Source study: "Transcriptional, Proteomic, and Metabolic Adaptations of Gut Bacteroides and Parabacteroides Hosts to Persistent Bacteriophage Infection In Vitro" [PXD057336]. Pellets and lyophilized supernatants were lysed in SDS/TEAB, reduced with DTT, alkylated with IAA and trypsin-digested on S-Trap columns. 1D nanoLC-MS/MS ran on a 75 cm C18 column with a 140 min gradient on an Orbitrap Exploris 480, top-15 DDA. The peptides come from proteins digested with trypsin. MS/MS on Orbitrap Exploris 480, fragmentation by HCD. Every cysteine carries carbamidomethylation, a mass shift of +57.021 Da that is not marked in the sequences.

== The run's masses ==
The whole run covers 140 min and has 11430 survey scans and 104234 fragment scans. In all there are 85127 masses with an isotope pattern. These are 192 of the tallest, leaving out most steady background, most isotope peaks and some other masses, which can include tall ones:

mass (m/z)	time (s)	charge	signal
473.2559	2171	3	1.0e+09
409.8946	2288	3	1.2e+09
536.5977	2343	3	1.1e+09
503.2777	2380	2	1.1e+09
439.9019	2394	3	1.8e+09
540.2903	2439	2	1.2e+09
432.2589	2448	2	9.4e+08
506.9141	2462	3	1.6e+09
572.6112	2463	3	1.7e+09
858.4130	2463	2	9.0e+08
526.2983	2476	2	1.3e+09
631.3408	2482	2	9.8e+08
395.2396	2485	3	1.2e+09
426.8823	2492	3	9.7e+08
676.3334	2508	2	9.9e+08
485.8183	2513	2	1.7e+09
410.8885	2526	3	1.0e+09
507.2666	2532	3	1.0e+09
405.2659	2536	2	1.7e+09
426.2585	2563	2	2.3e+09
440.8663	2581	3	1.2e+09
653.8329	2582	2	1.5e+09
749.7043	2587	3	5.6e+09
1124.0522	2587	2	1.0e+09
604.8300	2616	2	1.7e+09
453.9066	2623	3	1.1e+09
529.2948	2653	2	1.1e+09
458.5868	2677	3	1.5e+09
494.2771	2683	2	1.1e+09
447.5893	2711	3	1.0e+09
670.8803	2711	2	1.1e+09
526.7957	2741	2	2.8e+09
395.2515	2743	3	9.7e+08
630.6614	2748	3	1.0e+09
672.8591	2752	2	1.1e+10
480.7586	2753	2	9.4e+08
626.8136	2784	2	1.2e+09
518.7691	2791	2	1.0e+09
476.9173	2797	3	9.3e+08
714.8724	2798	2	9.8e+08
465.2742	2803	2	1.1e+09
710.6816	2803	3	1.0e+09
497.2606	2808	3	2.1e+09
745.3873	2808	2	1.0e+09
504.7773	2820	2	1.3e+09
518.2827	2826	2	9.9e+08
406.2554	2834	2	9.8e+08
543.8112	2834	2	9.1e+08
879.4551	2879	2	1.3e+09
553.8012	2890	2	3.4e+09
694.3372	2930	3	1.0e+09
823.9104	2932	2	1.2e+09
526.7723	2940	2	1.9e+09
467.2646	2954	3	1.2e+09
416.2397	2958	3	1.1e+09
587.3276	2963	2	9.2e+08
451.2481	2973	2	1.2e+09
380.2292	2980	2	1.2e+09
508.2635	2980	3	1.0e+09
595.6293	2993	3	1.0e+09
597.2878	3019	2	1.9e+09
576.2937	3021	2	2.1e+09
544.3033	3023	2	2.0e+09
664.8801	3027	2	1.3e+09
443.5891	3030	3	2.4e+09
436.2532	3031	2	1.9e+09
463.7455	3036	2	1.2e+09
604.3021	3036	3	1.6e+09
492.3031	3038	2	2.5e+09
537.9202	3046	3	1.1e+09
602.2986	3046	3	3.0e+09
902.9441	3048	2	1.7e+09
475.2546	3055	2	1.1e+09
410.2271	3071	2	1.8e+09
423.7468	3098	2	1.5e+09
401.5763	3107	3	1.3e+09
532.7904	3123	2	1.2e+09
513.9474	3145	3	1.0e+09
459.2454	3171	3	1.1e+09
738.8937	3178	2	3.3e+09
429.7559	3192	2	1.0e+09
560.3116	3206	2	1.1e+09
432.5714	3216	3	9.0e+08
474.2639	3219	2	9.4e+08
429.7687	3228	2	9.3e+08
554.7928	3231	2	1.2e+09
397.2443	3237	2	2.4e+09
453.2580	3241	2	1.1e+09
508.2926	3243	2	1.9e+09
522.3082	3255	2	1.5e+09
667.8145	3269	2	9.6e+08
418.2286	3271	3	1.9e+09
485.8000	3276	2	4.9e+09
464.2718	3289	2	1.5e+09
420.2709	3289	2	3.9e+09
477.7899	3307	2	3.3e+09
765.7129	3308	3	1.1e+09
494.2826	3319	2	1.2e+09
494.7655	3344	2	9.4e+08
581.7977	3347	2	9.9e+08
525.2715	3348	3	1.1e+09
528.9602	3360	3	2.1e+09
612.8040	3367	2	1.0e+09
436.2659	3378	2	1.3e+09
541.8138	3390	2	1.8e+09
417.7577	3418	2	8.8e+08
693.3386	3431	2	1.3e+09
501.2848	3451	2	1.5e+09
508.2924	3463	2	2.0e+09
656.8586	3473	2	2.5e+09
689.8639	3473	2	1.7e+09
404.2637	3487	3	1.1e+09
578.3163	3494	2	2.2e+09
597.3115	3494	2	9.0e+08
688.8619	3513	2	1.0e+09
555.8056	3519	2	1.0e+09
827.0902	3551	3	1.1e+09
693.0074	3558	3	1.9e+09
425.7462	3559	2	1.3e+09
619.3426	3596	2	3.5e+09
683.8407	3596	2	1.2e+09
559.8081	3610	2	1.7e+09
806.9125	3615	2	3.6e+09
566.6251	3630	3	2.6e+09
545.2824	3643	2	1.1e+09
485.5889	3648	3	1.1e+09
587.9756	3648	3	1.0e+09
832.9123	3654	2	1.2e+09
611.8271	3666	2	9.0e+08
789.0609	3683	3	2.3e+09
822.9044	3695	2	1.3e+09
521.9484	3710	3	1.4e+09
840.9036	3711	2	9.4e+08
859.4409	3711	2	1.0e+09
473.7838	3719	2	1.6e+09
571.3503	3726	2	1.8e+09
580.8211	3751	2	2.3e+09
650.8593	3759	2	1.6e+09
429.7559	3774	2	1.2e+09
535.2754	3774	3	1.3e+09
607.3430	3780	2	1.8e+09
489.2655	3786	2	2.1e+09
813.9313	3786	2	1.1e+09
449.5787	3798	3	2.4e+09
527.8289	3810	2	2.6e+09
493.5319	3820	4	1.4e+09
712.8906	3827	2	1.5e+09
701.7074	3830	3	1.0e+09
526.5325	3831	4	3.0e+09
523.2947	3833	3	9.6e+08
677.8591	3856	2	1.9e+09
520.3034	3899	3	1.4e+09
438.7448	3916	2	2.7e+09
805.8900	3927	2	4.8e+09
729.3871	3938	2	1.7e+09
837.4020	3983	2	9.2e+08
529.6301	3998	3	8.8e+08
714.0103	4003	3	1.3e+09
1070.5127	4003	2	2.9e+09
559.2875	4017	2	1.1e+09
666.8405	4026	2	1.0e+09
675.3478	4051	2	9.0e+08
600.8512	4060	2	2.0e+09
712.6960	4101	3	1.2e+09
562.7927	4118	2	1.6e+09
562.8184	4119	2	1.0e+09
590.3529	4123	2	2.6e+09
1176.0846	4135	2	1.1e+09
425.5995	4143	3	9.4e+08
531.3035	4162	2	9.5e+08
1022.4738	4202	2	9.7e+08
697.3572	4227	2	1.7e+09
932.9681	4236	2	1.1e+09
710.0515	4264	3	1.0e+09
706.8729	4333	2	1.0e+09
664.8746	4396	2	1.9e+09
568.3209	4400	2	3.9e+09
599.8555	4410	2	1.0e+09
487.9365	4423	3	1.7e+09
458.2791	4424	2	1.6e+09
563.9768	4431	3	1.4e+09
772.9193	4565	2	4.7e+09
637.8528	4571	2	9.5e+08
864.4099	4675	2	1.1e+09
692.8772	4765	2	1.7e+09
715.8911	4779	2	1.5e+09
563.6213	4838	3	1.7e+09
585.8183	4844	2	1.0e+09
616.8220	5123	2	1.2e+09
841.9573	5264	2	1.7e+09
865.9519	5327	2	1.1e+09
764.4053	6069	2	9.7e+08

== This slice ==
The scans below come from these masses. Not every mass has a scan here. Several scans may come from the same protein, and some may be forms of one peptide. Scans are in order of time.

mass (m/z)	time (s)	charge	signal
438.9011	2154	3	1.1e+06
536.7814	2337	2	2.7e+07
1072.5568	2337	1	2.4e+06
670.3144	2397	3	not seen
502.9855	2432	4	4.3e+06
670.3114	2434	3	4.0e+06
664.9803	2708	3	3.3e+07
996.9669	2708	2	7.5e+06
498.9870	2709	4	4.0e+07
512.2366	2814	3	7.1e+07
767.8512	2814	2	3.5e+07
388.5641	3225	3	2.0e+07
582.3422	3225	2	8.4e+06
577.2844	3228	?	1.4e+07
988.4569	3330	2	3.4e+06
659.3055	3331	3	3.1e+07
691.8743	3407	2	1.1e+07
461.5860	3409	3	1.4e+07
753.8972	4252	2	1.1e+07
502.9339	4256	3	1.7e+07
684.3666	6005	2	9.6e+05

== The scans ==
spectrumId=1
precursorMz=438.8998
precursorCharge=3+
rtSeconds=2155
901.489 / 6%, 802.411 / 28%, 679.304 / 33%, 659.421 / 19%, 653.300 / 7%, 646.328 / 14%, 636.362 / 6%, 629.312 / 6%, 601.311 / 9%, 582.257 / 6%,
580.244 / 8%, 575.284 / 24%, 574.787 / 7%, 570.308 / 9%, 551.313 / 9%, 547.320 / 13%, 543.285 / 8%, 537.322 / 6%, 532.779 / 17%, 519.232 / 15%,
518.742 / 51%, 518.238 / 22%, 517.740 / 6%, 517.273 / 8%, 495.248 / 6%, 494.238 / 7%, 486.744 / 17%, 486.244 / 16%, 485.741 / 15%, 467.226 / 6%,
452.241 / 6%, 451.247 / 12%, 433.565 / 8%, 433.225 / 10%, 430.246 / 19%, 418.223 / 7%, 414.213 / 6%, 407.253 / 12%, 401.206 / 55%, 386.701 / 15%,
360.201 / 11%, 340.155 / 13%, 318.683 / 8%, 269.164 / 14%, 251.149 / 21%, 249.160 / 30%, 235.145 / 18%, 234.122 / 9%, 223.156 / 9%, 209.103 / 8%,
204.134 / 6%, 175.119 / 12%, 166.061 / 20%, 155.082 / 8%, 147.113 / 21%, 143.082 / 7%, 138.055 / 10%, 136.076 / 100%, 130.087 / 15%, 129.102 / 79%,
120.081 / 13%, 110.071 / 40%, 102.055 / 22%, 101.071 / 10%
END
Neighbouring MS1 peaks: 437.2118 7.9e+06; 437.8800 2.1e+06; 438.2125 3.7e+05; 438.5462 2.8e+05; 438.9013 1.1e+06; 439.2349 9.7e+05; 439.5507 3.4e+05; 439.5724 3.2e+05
Peak labels:
ion	m/z
imm. H	110.07
y1-18	129.10
y1-17	130.09
imm. Y	136.08
y1	147.11
a2	223.16
b2	251.15
y10(3+)	401.21
b3	414.21
precursor-17(3+)	433.23
y8(2+)	451.25
y9(2+)	532.78
b5	570.31
y10(2+)	601.31
y5-17	629.31
y5	646.33
y7	802.41
y8	901.49
First choice: IHYVGVNDRNK
How sure: 90%
Alternative assignments: none

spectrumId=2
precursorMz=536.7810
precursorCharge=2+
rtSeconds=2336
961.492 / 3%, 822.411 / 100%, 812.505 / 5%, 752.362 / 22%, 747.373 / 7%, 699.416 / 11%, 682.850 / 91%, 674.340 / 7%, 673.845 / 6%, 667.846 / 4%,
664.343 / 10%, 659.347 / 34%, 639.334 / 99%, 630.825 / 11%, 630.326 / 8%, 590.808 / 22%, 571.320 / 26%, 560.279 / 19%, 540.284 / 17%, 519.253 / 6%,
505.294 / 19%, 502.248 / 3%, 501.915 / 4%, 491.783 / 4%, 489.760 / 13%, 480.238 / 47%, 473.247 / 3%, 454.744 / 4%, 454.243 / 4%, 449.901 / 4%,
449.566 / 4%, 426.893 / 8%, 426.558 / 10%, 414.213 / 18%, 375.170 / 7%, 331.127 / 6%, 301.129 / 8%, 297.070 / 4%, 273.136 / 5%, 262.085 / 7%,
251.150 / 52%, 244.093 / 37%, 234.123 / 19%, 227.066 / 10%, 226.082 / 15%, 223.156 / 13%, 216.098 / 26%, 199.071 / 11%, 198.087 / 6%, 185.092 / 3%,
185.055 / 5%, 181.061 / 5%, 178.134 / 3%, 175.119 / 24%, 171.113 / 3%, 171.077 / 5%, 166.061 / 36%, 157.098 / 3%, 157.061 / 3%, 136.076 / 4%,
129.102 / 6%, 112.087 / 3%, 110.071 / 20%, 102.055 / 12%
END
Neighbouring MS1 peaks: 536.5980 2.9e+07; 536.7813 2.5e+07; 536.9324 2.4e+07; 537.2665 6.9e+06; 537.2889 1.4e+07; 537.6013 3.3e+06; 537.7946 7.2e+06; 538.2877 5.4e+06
Relative to scan 1, this peptide measures about 242.13 Da lighter. Shared peaks include that scan's b2 and b3. Moved by the same mass, divided by the ion's charge: scan 1's y7 to 560.28 (y5 here), y8 to 659.35 (y6 here), y10(2+) to 480.24 (y8(2+) here).
Peak labels:
ion	m/z
imm. H	110.07
imm. R-17	112.09
imm. Y	136.08
y1	175.12
a2	223.16
b2	251.15
b3	414.21
y8(2+)	480.24
y5	560.28
y6	659.35
y7	822.41
First choice: IHYVGVNDR
How sure: 99%
Alternative assignments: none

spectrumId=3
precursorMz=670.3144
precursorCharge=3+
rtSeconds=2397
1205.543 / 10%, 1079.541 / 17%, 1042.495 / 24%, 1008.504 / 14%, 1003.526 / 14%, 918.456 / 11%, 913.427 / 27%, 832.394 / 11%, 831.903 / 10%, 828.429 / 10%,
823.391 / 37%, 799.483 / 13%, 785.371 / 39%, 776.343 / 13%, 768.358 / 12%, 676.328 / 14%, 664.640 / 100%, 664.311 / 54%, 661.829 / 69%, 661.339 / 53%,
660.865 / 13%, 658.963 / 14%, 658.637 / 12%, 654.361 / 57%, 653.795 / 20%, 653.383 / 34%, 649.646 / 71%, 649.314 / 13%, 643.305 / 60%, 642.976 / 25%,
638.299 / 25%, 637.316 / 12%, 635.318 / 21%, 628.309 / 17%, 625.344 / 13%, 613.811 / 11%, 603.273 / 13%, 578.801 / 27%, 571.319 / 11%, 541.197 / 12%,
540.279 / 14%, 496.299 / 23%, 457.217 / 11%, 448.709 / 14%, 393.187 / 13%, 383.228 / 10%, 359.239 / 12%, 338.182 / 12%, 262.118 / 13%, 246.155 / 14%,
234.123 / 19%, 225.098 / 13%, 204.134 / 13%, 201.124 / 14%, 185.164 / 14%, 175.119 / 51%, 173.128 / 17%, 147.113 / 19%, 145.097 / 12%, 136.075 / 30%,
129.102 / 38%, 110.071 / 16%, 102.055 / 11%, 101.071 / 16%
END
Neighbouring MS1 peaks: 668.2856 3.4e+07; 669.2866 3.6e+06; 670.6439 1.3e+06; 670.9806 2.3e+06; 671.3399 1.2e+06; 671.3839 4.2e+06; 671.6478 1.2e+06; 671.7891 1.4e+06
Peak labels:
ion	m/z
a1	101.07
imm. E	102.06
imm. H	110.07
imm. Y	136.08
y1	175.12
y2	246.16
y3	359.24
y6(2+)	393.19
y7-17(2+)	448.71
y7(2+)	457.22
y4	496.30
y9(2+)	603.27
y5	625.34
y10(2+)	653.80
precursor-18(3+)	664.31
precursor-17(3+)	664.64
y6-17	768.36
y6	785.37
y13-17(2+)	823.39
y13(2+)	831.90
y7	913.43
y9	1205.54
First choice: QAM(ox)KDITYEQCEHLAR
How sure: 99%
Alternative assignments: none

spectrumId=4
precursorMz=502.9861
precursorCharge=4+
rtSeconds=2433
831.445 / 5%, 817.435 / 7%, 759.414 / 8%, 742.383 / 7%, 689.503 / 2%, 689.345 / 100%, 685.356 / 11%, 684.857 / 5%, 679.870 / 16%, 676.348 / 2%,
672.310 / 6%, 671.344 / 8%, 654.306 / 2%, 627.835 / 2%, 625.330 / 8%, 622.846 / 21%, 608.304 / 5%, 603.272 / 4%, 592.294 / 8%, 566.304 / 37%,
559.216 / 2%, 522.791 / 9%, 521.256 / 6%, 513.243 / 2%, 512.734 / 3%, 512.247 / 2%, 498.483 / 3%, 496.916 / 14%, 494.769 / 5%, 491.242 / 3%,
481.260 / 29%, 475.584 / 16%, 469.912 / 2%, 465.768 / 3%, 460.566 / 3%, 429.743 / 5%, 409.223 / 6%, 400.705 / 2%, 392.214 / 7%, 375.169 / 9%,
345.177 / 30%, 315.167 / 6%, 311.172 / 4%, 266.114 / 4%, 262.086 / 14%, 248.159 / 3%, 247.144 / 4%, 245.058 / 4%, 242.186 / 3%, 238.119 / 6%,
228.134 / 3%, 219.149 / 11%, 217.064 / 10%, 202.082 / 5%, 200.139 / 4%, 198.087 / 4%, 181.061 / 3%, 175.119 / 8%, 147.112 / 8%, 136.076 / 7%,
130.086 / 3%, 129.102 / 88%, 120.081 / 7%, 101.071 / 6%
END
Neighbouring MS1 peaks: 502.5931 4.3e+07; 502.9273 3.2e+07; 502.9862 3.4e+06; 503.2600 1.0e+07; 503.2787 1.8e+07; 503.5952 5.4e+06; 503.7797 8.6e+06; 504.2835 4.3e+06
Peak labels:
ion	m/z
a1	101.07
imm. Y	136.08
y1	175.12
b4(2+)	238.12
precursor-18(4+)	498.48
y8-18(2+)	512.73
y9(2+)	603.27
y5-17	608.30
y5	625.33
First choice: QAM(ox)KDITYEQCEHLAR
How sure: 50%
Alternative assignments: none
Looks chimeric with: M(ox)NLSNLKPAEGSTK, charge 3, m/z 502.59; its peaks: y1 147.11, y2 248.16, b2 262.09, b3 375.17, y4 392.21, y5 521.26, y6 592.29, y7 689.35

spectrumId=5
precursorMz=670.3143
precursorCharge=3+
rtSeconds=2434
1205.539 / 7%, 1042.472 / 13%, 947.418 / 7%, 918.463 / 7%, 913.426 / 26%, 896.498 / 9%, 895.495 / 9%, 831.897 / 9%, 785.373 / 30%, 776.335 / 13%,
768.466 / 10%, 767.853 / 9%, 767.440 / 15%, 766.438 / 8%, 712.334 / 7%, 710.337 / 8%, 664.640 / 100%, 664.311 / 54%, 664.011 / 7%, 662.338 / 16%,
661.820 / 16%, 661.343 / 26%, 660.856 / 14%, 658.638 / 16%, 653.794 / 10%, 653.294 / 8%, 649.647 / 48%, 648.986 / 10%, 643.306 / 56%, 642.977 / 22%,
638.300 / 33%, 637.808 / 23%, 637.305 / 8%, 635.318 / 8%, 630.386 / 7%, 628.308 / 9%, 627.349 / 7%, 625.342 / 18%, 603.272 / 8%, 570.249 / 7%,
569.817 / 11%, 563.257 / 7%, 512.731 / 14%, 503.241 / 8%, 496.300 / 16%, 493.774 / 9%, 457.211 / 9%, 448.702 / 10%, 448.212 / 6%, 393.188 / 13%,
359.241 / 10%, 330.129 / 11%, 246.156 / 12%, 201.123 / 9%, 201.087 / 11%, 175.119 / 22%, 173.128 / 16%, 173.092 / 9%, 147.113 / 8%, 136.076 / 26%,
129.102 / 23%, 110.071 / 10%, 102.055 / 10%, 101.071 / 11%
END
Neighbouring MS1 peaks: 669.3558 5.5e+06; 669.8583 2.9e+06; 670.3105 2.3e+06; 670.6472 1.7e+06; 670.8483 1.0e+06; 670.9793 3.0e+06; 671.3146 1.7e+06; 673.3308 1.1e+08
The same precursor as scan 3. Recurring here: scan 3's y6, y6(2+), y7, y7(2+), y9, y9(2+), y10(2+) and y13(2+).
Peak labels:
ion	m/z
a1	101.07
imm. E	102.06
imm. H	110.07
imm. Y	136.08
y1	175.12
y2	246.16
y3	359.24
y6(2+)	393.19
y7-18(2+)	448.21
y7-17(2+)	448.70
y7(2+)	457.21
y4	496.30
y8-18(2+)	512.73
y9(2+)	603.27
y5	625.34
y10(2+)	653.79
precursor-18(3+)	664.31
precursor-17(3+)	664.64
y11(2+)	710.34
y12(2+)	767.85
y6	785.37
y13(2+)	831.90
y7	913.43
y8	1042.47
y9	1205.54
First choice: QAM(ox)KDITYEQCEHLAR
How sure: 99%
Alternative assignments: none

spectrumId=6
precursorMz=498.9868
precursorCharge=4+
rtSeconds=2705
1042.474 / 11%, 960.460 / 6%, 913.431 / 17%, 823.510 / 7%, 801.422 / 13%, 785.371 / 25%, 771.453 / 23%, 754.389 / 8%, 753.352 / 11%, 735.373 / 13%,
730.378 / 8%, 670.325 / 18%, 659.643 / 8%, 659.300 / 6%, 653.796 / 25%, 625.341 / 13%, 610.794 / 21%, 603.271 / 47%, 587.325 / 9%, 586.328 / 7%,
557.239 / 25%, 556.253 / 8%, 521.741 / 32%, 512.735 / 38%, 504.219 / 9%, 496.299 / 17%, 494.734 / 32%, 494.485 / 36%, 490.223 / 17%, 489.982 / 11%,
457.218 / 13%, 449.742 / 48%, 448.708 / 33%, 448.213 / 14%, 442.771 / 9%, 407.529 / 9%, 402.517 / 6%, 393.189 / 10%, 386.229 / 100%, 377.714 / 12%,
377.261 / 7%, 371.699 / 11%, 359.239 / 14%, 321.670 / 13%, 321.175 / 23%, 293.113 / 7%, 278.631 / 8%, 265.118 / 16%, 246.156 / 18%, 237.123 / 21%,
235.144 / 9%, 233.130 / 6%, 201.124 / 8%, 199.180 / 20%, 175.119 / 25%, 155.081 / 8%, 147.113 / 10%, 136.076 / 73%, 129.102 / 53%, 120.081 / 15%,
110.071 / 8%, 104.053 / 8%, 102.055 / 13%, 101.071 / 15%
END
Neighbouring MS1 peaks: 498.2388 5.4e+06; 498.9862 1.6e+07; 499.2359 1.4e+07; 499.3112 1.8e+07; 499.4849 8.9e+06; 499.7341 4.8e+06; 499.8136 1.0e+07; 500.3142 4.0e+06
Relative to scan 5, the neutral mass is about 16.00 Da lighter. Recurring here: scan 5's y5, y6, y6(2+), y7, y7(2+), y8, y9(2+) and y10(2+).
Peak labels:
ion	m/z
a1	101.07
imm. E	102.06
imm. M	104.05
imm. H	110.07
imm. Y	136.08
y1	175.12
internal TY-28	237.12
y2	246.16
internal TY	265.12
b5-18(2+)	278.63
internal YE	293.11
y3	359.24
y6(2+)	393.19
y9(3+)	402.52
y7-18(2+)	448.21
y7-17(2+)	448.71
y7(2+)	457.22
precursor-18(4+)	494.49
precursor-17(4+)	494.73
y4	496.30
y8-18(2+)	512.74
y8(2+)	521.74
b5-18	556.25
b5-17	557.24
y9(2+)	603.27
y5	625.34
y10(2+)	653.80
b6-17	670.33
y6	785.37
y7	913.43
y8	1042.47
First choice: QAMKDITYEQCEHLAR
How sure: 99%
Alternative assignments: none

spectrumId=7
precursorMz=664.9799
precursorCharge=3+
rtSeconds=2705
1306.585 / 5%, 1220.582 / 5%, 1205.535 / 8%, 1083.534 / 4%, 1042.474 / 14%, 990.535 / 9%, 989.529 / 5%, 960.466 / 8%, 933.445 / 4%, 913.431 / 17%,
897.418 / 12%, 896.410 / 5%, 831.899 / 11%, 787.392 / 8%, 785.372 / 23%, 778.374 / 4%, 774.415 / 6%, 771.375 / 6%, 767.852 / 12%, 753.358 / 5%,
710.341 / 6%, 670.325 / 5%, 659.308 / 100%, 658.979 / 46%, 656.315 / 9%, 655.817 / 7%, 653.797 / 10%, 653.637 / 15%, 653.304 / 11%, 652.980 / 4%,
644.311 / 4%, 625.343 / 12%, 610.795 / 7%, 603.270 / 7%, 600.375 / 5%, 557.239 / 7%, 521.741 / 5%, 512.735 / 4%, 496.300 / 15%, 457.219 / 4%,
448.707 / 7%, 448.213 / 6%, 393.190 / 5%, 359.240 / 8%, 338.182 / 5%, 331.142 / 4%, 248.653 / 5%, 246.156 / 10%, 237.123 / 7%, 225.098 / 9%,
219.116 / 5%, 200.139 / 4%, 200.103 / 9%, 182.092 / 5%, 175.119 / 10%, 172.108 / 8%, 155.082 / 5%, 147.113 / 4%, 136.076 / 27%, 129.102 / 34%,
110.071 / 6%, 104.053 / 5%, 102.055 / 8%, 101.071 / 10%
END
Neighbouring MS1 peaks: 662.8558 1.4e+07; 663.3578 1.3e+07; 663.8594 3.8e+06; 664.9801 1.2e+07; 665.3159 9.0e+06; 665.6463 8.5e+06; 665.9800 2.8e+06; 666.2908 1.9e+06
Same neutral mass as scan 6, at another charge and at about the same time. Recurring here: that scan's y6, y6(2+), y7, y7(2+), y8, y8(2+), y9(2+) and y10(2+).
Peak labels:
ion	m/z
a1	101.07
imm. E	102.06
imm. M	104.05
imm. H	110.07
imm. Y	136.08
a2	172.11
y1	175.12
b2-18	182.09
b2	200.10
y2	246.16
y4(2+)	248.65
b3	331.14
y3	359.24
y6(2+)	393.19
y7-18(2+)	448.21
y7-17(2+)	448.71
y7(2+)	457.22
y4	496.30
y8-18(2+)	512.74
y8(2+)	521.74
b5-17	557.24
y9(2+)	603.27
y5	625.34
y10(2+)	653.80
precursor-18(3+)	658.98
precursor-17(3+)	659.31
b6-17	670.33
y11(2+)	710.34
y12(2+)	767.85
b7-17	771.38
y6	785.37
y13(2+)	831.90
y7-17	896.41
y14(2+)	897.42
y7	913.43
b8-18	933.45
y8	1042.47
y9	1205.54
y10	1306.59
First choice: QAMKDITYEQCEHLAR
How sure: 99%
Alternative assignments: none

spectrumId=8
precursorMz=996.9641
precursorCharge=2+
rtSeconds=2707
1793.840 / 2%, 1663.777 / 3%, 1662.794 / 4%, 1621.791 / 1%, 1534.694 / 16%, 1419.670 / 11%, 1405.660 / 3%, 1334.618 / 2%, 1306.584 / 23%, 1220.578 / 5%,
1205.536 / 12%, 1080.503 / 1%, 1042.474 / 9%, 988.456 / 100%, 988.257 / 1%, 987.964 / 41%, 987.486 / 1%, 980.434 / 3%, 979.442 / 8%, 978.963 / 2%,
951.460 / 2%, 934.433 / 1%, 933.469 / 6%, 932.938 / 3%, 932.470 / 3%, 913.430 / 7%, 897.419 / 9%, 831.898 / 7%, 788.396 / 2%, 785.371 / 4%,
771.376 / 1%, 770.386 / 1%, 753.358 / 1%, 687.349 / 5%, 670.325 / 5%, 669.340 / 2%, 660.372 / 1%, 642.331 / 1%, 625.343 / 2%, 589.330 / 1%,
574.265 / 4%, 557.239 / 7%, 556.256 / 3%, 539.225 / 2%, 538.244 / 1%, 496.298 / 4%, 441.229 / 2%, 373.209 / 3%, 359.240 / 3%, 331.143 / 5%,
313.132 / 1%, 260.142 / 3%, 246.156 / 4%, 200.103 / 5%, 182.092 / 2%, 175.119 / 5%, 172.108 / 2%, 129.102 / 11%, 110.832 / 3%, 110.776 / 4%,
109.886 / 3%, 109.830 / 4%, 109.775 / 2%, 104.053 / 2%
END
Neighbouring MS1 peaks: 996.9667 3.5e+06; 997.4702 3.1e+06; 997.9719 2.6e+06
The same neutral mass as scan 7, in a different charge state and at about the same time. Shared peaks include scan 7's y5, y6, y7, y8, y9, y10, y13(2+) and y14(2+).
Peak labels:
ion	m/z
imm. M	104.05
a2	172.11
y1	175.12
b2-18	182.09
b2	200.10
y2	246.16
internal MK	260.14
b3-18	313.13
b3	331.14
y3	359.24
b4-18	441.23
y4	496.30
b5-18	556.26
b5-17	557.24
b5	574.27
y5	625.34
b6-18	669.34
b6-17	670.33
b6	687.35
b7-18	770.39
b7-17	771.38
y6	785.37
b7	788.40
y13(2+)	831.90
y14(2+)	897.42
y7	913.43
y15(2+)	932.94
b8-17	934.43
b8	951.46
precursor-18(2+)	987.96
precursor-17(2+)	988.46
y8	1042.47
b9	1080.50
y9	1205.54
y10	1306.58
y11	1419.67
y12	1534.69
y13	1662.79
y14	1793.84
First choice: QAMKDITYEQCEHLAR
How sure: 99%
Alternative assignments: none
Looks chimeric with: AKEFIANPYNDETKPEK, charge 2, m/z 997.50; its peaks: y3 373.21, b5 589.33, b6 660.37, y10 1220.58, y11 1334.62, y12 1405.66, b14 1621.79

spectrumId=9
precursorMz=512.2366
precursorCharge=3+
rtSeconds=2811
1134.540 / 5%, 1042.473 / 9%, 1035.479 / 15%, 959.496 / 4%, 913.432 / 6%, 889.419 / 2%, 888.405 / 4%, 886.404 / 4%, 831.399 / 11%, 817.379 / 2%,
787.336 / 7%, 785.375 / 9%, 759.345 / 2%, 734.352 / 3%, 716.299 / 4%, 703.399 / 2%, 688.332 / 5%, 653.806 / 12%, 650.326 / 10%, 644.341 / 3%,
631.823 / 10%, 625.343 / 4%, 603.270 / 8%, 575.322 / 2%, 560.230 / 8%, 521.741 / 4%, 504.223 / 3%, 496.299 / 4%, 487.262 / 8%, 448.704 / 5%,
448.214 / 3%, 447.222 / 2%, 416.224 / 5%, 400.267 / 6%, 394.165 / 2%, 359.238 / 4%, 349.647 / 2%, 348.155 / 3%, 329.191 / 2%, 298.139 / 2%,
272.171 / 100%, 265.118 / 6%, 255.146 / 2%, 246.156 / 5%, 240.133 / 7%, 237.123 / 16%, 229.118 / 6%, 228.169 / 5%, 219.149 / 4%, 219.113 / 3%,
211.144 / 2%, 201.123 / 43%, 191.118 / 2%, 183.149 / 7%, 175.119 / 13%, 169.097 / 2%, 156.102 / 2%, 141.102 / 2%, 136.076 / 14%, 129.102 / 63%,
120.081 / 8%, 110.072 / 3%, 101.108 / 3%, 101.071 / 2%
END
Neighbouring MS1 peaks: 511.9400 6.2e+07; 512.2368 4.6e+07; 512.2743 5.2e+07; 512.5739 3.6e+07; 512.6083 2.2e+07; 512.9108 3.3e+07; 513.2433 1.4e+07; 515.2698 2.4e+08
Against scan 8, the neutral mass is about 458.23 Da lighter. Recurring here: scan 8's y1, y2, y3, y4, y5, y6, y7 and y8. Shifted by that mass: scan 8's b6 to 229.12 (b2 here).
Peak labels:
ion	m/z
imm. Q	101.07
imm. H	110.07
imm. Y	136.08
y1	175.12
a2	201.12
b2	229.12
y2	246.16
y3	359.24
y7-18(2+)	448.21
y7-17(2+)	448.70
y4	496.30
y8(2+)	521.74
y9(2+)	603.27
y5	625.34
y6	785.38
y7	913.43
y8	1042.47
First choice: DITYEQCEHLAR
How sure: 99%
Alternative assignments: none
Looks chimeric with: HFDGTTGAVYASPGR, charge 3, m/z 512.58; its peaks: y3 329.19, y4 416.22, y5 487.26, y6 650.33, b7 716.30, b8 787.34, b9 886.40

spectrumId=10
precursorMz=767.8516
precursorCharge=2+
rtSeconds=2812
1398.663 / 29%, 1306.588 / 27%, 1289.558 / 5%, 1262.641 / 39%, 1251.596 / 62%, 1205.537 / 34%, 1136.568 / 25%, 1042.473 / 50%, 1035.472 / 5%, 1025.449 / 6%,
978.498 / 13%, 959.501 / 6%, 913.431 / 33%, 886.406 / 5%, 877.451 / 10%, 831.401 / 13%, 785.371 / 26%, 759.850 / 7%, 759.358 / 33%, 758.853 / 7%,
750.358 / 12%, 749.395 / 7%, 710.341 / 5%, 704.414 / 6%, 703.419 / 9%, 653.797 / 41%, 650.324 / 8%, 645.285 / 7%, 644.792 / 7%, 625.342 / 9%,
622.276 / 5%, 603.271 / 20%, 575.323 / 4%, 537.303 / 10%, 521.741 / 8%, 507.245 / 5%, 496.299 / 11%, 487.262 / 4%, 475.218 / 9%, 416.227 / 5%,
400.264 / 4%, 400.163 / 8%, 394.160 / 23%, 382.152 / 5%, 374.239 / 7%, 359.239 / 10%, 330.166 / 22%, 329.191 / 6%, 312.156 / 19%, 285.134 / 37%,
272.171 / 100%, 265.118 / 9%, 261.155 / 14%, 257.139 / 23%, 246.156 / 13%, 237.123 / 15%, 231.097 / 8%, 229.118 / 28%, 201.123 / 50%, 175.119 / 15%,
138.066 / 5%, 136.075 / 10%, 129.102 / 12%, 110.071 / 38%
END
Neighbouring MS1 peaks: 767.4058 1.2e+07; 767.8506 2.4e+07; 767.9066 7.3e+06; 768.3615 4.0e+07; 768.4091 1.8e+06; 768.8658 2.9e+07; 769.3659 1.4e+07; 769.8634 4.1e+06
Same neutral mass as scan 9, in a different charge state and at about the same time. Recurring here: scan 9's y3, y4, y5, y6, y7, y8, y8(2+) and y9(2+).
Peak labels:
ion	m/z
imm. H	110.07
imm. Y	136.08
y1	175.12
a2	201.12
b2	229.12
internal TY-28	237.12
y2	246.16
internal TY	265.12
b3-18	312.16
b3	330.17
y3	359.24
internal TYE	394.16
b4-18	475.22
y4	496.30
internal ITYE	507.25
y8(2+)	521.74
y9(2+)	603.27
b5	622.28
y5	625.34
y10-18(2+)	644.79
y10(2+)	653.80
y11(2+)	710.34
precursor-18(2+)	758.85
y6	785.37
y7	913.43
y8-17	1025.45
y8	1042.47
y9	1205.54
b10	1289.56
y10	1306.59
First choice: DITYEQCEHLAR
How sure: 99%
Alternative assignments: none
Looks chimeric with: HFDGTTGAVYASPGR, charge 2, m/z 768.36; its peaks: b2 285.13, y3 329.19, b3 400.16, y4 416.23, y5 487.26, y6 650.32, y7 749.40, y9 877.45, b9 886.41, y10 978.50, y12 1136.57, y13 1251.60, y14 1398.66

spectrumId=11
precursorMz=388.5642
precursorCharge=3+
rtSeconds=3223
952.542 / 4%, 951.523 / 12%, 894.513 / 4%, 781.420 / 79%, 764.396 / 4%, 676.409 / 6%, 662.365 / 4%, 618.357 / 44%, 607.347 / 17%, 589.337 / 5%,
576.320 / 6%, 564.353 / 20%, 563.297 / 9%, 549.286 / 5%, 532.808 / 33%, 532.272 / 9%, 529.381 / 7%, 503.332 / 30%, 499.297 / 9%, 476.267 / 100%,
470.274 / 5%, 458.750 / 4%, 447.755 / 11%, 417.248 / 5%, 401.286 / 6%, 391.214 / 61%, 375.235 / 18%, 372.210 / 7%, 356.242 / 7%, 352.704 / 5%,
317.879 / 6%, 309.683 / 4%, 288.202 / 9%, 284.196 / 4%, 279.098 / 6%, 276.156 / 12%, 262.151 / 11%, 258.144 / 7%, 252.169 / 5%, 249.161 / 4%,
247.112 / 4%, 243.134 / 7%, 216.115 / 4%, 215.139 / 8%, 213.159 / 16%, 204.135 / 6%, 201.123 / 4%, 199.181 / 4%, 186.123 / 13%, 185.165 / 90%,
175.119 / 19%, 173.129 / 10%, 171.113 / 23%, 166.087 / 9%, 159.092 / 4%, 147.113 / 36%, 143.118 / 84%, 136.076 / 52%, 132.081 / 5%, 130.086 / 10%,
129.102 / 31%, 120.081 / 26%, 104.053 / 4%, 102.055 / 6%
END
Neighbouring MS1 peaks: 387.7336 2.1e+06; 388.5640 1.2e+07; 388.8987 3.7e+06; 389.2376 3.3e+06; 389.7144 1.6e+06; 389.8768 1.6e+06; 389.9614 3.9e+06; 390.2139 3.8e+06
Peak labels:
ion	m/z
imm. Y	136.08
internal IG-28	143.12
internal IG	171.11
internal LS-28	173.13
y1	175.12
a2	185.17
internal LS	201.12
b2	213.16
y4(2+)	252.17
y2	262.15
internal YD	279.10
internal IGI	284.20
y5(2+)	309.68
y3	375.24
y6(2+)	391.21
y7(2+)	447.76
y8(2+)	476.27
y4	503.33
y9(2+)	532.81
y5	618.36
y6-17	764.40
y6	781.42
y8	951.52
First choice: VIGIYDKLSR
How sure: 99%
Alternative assignments: none

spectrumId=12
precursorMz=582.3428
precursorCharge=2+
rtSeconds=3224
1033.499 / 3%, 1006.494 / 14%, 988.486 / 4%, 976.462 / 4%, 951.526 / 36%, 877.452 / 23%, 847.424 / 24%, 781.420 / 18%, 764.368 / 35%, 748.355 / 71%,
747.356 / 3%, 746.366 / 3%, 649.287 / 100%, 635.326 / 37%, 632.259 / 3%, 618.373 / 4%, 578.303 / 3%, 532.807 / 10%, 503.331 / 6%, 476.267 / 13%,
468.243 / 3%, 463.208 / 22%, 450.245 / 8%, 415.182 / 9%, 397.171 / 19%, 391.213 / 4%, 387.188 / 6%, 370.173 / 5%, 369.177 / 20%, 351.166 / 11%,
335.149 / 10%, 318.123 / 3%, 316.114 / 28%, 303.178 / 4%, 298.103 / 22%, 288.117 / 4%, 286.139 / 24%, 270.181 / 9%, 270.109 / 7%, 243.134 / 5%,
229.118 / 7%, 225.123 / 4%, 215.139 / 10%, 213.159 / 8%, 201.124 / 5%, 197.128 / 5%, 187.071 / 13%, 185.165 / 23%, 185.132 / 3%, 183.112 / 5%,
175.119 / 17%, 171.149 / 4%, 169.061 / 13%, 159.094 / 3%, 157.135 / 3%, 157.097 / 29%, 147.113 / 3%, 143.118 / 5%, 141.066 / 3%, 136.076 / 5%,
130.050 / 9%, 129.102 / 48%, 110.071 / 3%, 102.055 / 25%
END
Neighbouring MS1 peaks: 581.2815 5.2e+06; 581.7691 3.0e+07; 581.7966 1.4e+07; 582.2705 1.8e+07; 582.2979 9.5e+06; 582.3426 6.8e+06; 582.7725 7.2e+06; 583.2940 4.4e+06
The same neutral mass as scan 11, in a different charge state and at about the same time. Recurring here: that scan's b2, y1, y4, y6, y6(2+), y8, y8(2+) and y9(2+).
Peak labels:
ion	m/z
imm. Y	136.08
y1	175.12
a2	185.17
b2	213.16
b3	270.18
y6(2+)	391.21
y8(2+)	476.27
y4	503.33
y9(2+)	532.81
y6	781.42
y8	951.53
First choice: VIGIYDKLSR
How sure: 99%
Alternative assignments: none
Looks chimeric with: EGEVVWQCR, charge 2, m/z 581.77; its peaks: b2 187.07, b3 316.11, y2 335.15, b4 415.18, y3 463.21, y4 649.29, y5 748.36, y6 847.42, y7 976.46

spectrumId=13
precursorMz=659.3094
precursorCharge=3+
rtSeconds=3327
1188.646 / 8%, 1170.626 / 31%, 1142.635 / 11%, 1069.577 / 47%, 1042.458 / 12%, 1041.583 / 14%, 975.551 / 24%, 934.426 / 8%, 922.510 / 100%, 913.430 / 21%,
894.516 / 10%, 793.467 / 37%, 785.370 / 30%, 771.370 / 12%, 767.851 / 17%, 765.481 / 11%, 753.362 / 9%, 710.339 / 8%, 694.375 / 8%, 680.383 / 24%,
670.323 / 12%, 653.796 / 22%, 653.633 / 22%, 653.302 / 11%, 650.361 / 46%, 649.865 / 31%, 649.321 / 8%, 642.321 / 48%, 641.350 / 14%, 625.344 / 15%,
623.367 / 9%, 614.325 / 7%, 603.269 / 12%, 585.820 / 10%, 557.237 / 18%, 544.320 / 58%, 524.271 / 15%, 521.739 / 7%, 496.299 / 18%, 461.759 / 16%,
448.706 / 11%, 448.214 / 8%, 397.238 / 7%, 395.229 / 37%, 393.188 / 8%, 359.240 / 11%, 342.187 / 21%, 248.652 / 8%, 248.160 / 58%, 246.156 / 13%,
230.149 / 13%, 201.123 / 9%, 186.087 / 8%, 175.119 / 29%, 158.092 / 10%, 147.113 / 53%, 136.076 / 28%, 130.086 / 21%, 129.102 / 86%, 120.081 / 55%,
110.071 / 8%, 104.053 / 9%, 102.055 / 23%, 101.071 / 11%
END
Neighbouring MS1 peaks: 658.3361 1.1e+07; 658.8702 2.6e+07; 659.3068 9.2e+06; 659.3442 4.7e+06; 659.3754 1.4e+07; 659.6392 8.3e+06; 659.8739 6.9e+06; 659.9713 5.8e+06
Relative to scan 8, this peptide measures about 17.01 Da lighter. The peaks in common include that scan's y1, y2, y3, y4, y5, y6 and y7.
Peak labels:
ion	m/z
imm. Q	101.07
imm. E	102.06
imm. M	104.05
imm. H	110.07
imm. Y	136.08
y1-17	158.09
y1	175.12
y2	246.16
y4(2+)	248.65
y3	359.24
y6(2+)	393.19
y7-18(2+)	448.21
y7-17(2+)	448.71
y4	496.30
y8(2+)	521.74
b5	557.24
y9(2+)	603.27
y5	625.34
precursor-18(3+)	653.30
precursor-17(3+)	653.63
y10(2+)	653.80
b6	670.32
y11(2+)	710.34
b7-18	753.36
y12(2+)	767.85
b7	771.37
y6	785.37
y7	913.43
b8	934.43
First choice: (pyro)-QAMKDITYEQCEHLAR
How sure: 90%
Alternative assignments: none
Looks chimeric with: NARPALGIEFTK, charge 2, m/z 658.87; its peaks: y1 147.11, b2 186.09, y2 248.16, b3 342.19, y3 395.23, y4 524.27, b7 680.38, y6 694.38, b8 793.47, b9 922.51, y9 975.55, b10 1069.58, b11 1170.63

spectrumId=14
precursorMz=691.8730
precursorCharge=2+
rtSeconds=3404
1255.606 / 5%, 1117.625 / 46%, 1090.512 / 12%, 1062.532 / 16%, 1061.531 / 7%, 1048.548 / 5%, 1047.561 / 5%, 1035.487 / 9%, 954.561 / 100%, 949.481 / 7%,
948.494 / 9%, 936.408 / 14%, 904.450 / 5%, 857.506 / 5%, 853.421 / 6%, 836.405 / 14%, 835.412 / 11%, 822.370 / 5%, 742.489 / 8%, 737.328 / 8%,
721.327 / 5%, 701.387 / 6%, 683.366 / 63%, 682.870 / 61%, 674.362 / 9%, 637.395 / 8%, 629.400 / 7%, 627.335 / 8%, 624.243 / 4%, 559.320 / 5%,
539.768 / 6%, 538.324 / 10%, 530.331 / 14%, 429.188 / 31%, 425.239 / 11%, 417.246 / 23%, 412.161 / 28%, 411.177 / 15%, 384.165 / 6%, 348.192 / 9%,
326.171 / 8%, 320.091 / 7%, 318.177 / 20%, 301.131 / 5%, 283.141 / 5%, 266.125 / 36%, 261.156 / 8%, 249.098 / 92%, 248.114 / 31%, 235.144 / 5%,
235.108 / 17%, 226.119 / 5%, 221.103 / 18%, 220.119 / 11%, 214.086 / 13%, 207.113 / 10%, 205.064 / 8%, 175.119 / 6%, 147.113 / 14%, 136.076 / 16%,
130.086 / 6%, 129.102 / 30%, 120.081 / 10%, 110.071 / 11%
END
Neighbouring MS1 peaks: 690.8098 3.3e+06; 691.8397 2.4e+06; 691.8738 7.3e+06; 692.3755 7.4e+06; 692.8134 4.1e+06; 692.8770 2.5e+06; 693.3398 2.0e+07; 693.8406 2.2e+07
Peak labels:
ion	m/z
imm. H	110.07
y1-18	129.10
y1-17	130.09
imm. Y	136.08
y1	147.11
b2-18	248.11
b2-17	249.10
y2	261.16
b2	266.13
internal HY	301.13
y3	318.18
internal PDI	326.17
b3-18	411.18
b3-17	412.16
y4	417.25
internal PDIV	425.24
b3	429.19
y5	530.33
internal PDIVI	538.32
y10(2+)	559.32
b5-17	624.24
y6	629.40
internal PDIVIV	637.40
precursor-18(2+)	682.87
precursor-17(2+)	683.37
b6-17	737.33
y7	742.49
b7-18	835.41
b7	853.42
y8	857.51
b8-18	948.49
b8-17	949.48
y9	954.56
b9-18	1047.56
b9-17	1048.55
y10	1117.63
First choice: QHYPDIVIVGNK
How sure: 99%
Alternative assignments: none

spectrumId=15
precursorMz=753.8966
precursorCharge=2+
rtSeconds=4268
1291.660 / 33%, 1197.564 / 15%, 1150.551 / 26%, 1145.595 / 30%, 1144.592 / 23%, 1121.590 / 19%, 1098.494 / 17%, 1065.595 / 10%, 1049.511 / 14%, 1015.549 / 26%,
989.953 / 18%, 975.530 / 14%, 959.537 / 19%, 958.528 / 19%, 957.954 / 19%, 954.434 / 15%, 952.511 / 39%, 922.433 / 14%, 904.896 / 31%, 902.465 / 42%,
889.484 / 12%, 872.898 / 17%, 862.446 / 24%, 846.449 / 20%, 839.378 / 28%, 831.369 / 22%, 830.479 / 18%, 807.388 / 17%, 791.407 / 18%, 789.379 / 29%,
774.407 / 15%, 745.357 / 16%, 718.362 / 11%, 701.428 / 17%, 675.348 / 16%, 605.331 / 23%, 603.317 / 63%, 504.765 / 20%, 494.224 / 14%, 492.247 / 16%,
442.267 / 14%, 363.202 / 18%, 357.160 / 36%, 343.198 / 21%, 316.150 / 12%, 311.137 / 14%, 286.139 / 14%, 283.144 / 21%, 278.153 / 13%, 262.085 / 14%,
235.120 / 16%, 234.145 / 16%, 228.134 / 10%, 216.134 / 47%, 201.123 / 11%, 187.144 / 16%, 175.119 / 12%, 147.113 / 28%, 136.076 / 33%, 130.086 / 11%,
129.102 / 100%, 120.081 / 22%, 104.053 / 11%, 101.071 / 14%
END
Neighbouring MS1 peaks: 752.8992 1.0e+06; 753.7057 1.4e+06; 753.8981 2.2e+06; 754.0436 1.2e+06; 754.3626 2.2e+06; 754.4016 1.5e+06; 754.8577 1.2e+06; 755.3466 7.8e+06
Peak labels:
ion	m/z
imm. M	104.05
imm. F	120.08
y1-18	129.10
y1-17	130.09
y1	147.11
b2	216.13
y2	278.15
b3	363.20
b4	492.25
y5	603.32
b5	605.33
y7	789.38
y8	902.47
y9	1015.55
y10	1144.59
y10 13C	1145.60
y11	1291.66
First choice: SKFEIIADPVEMK
How sure: 99%
Alternative assignments: none

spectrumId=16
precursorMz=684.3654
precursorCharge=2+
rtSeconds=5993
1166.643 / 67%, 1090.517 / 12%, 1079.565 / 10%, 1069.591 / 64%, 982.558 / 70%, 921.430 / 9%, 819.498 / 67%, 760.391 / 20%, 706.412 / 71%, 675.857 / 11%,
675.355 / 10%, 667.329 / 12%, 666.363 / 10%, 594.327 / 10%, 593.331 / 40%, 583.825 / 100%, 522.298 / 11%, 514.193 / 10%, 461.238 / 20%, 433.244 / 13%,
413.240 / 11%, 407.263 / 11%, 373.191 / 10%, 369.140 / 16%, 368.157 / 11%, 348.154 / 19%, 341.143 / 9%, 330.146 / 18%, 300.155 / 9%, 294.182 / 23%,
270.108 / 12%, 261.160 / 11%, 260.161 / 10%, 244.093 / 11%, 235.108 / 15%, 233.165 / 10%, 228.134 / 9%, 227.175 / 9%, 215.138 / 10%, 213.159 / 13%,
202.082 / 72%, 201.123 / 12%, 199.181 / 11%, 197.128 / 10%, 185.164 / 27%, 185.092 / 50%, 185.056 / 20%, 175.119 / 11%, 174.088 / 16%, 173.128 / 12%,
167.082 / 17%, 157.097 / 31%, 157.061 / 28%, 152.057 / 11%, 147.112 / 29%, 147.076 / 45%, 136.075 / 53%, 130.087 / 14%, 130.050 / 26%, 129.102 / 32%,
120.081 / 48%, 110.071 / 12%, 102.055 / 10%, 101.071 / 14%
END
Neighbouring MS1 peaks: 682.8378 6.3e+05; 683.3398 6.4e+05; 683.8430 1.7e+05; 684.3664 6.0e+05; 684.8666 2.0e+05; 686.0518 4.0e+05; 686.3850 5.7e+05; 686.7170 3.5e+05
Peak labels:
ion	m/z
imm. F	120.08
y1-18	129.10
y1-17	130.09
imm. Y	136.08
y1	147.11
internal PS-28	157.10
internal PS-18	167.08
a2	174.09
b2-17	185.06
internal PS	185.09
internal II-28	199.18
b2	202.08
internal II	227.18
internal IF-28	233.17
internal IF	261.16
y2	294.18
internal IAD	300.16
internal PSY-18	330.15
internal PSY	348.15
b4-18	368.16
b4-17	369.14
y3	407.26
internal IIAD	413.24
internal PSYI	461.24
y10(2+)	583.83
y5	593.33
precursor-18(2+)	675.36
precursor-18(2+) 13C	675.86
y6	706.41
y7	819.50
y8	982.56
y9	1069.59
y10	1166.64
First choice: SNPSYIIADIFK
How sure: 99%
Alternative assignments: none

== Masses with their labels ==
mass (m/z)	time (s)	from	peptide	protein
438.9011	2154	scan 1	IHYVGVNDRNK	fprA
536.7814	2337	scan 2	IHYVGVNDR	fprA
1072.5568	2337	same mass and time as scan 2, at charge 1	IHYVGVNDR	fprA
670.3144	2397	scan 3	QAM(ox)KDITYEQCEHLAR	fprA
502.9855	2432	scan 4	QAM(ox)KDITYEQCEHLAR (only a guess)	fprA, if the peptide is right
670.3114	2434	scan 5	QAM(ox)KDITYEQCEHLAR	fprA
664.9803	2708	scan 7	QAMKDITYEQCEHLAR	fprA
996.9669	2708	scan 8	QAMKDITYEQCEHLAR	fprA
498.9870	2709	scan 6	QAMKDITYEQCEHLAR	fprA
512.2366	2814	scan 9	DITYEQCEHLAR	fprA
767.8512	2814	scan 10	DITYEQCEHLAR	fprA
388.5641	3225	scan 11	VIGIYDKLSR	fprA
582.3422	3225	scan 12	VIGIYDKLSR	fprA
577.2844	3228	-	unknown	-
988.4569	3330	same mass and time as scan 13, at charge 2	(pyro)-QAMKDITYEQCEHLAR	fprA
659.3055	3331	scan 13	(pyro)-QAMKDITYEQCEHLAR	fprA
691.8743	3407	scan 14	QHYPDIVIVGNK	fprA
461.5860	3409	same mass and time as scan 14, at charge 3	QHYPDIVIVGNK	fprA
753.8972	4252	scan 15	SKFEIIADPVEMK	fprA
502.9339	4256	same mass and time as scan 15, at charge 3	SKFEIIADPVEMK	fprA
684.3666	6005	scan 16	SNPSYIIADIFK	fprA

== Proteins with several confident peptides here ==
- Scans 1, 2, 3, 5, 6, 7, 8, 9, 10, 11, 12, 13, 14, 15 and 16: 8 peptides of Nitric oxide reductase (fprA, A0A6N2WB59, Bacteroides intestinalis). These scans cover residues 11-21, 94-105, 236-245, 290-301 and 360-388 of its 399 residues. Scan 4 may belong here too.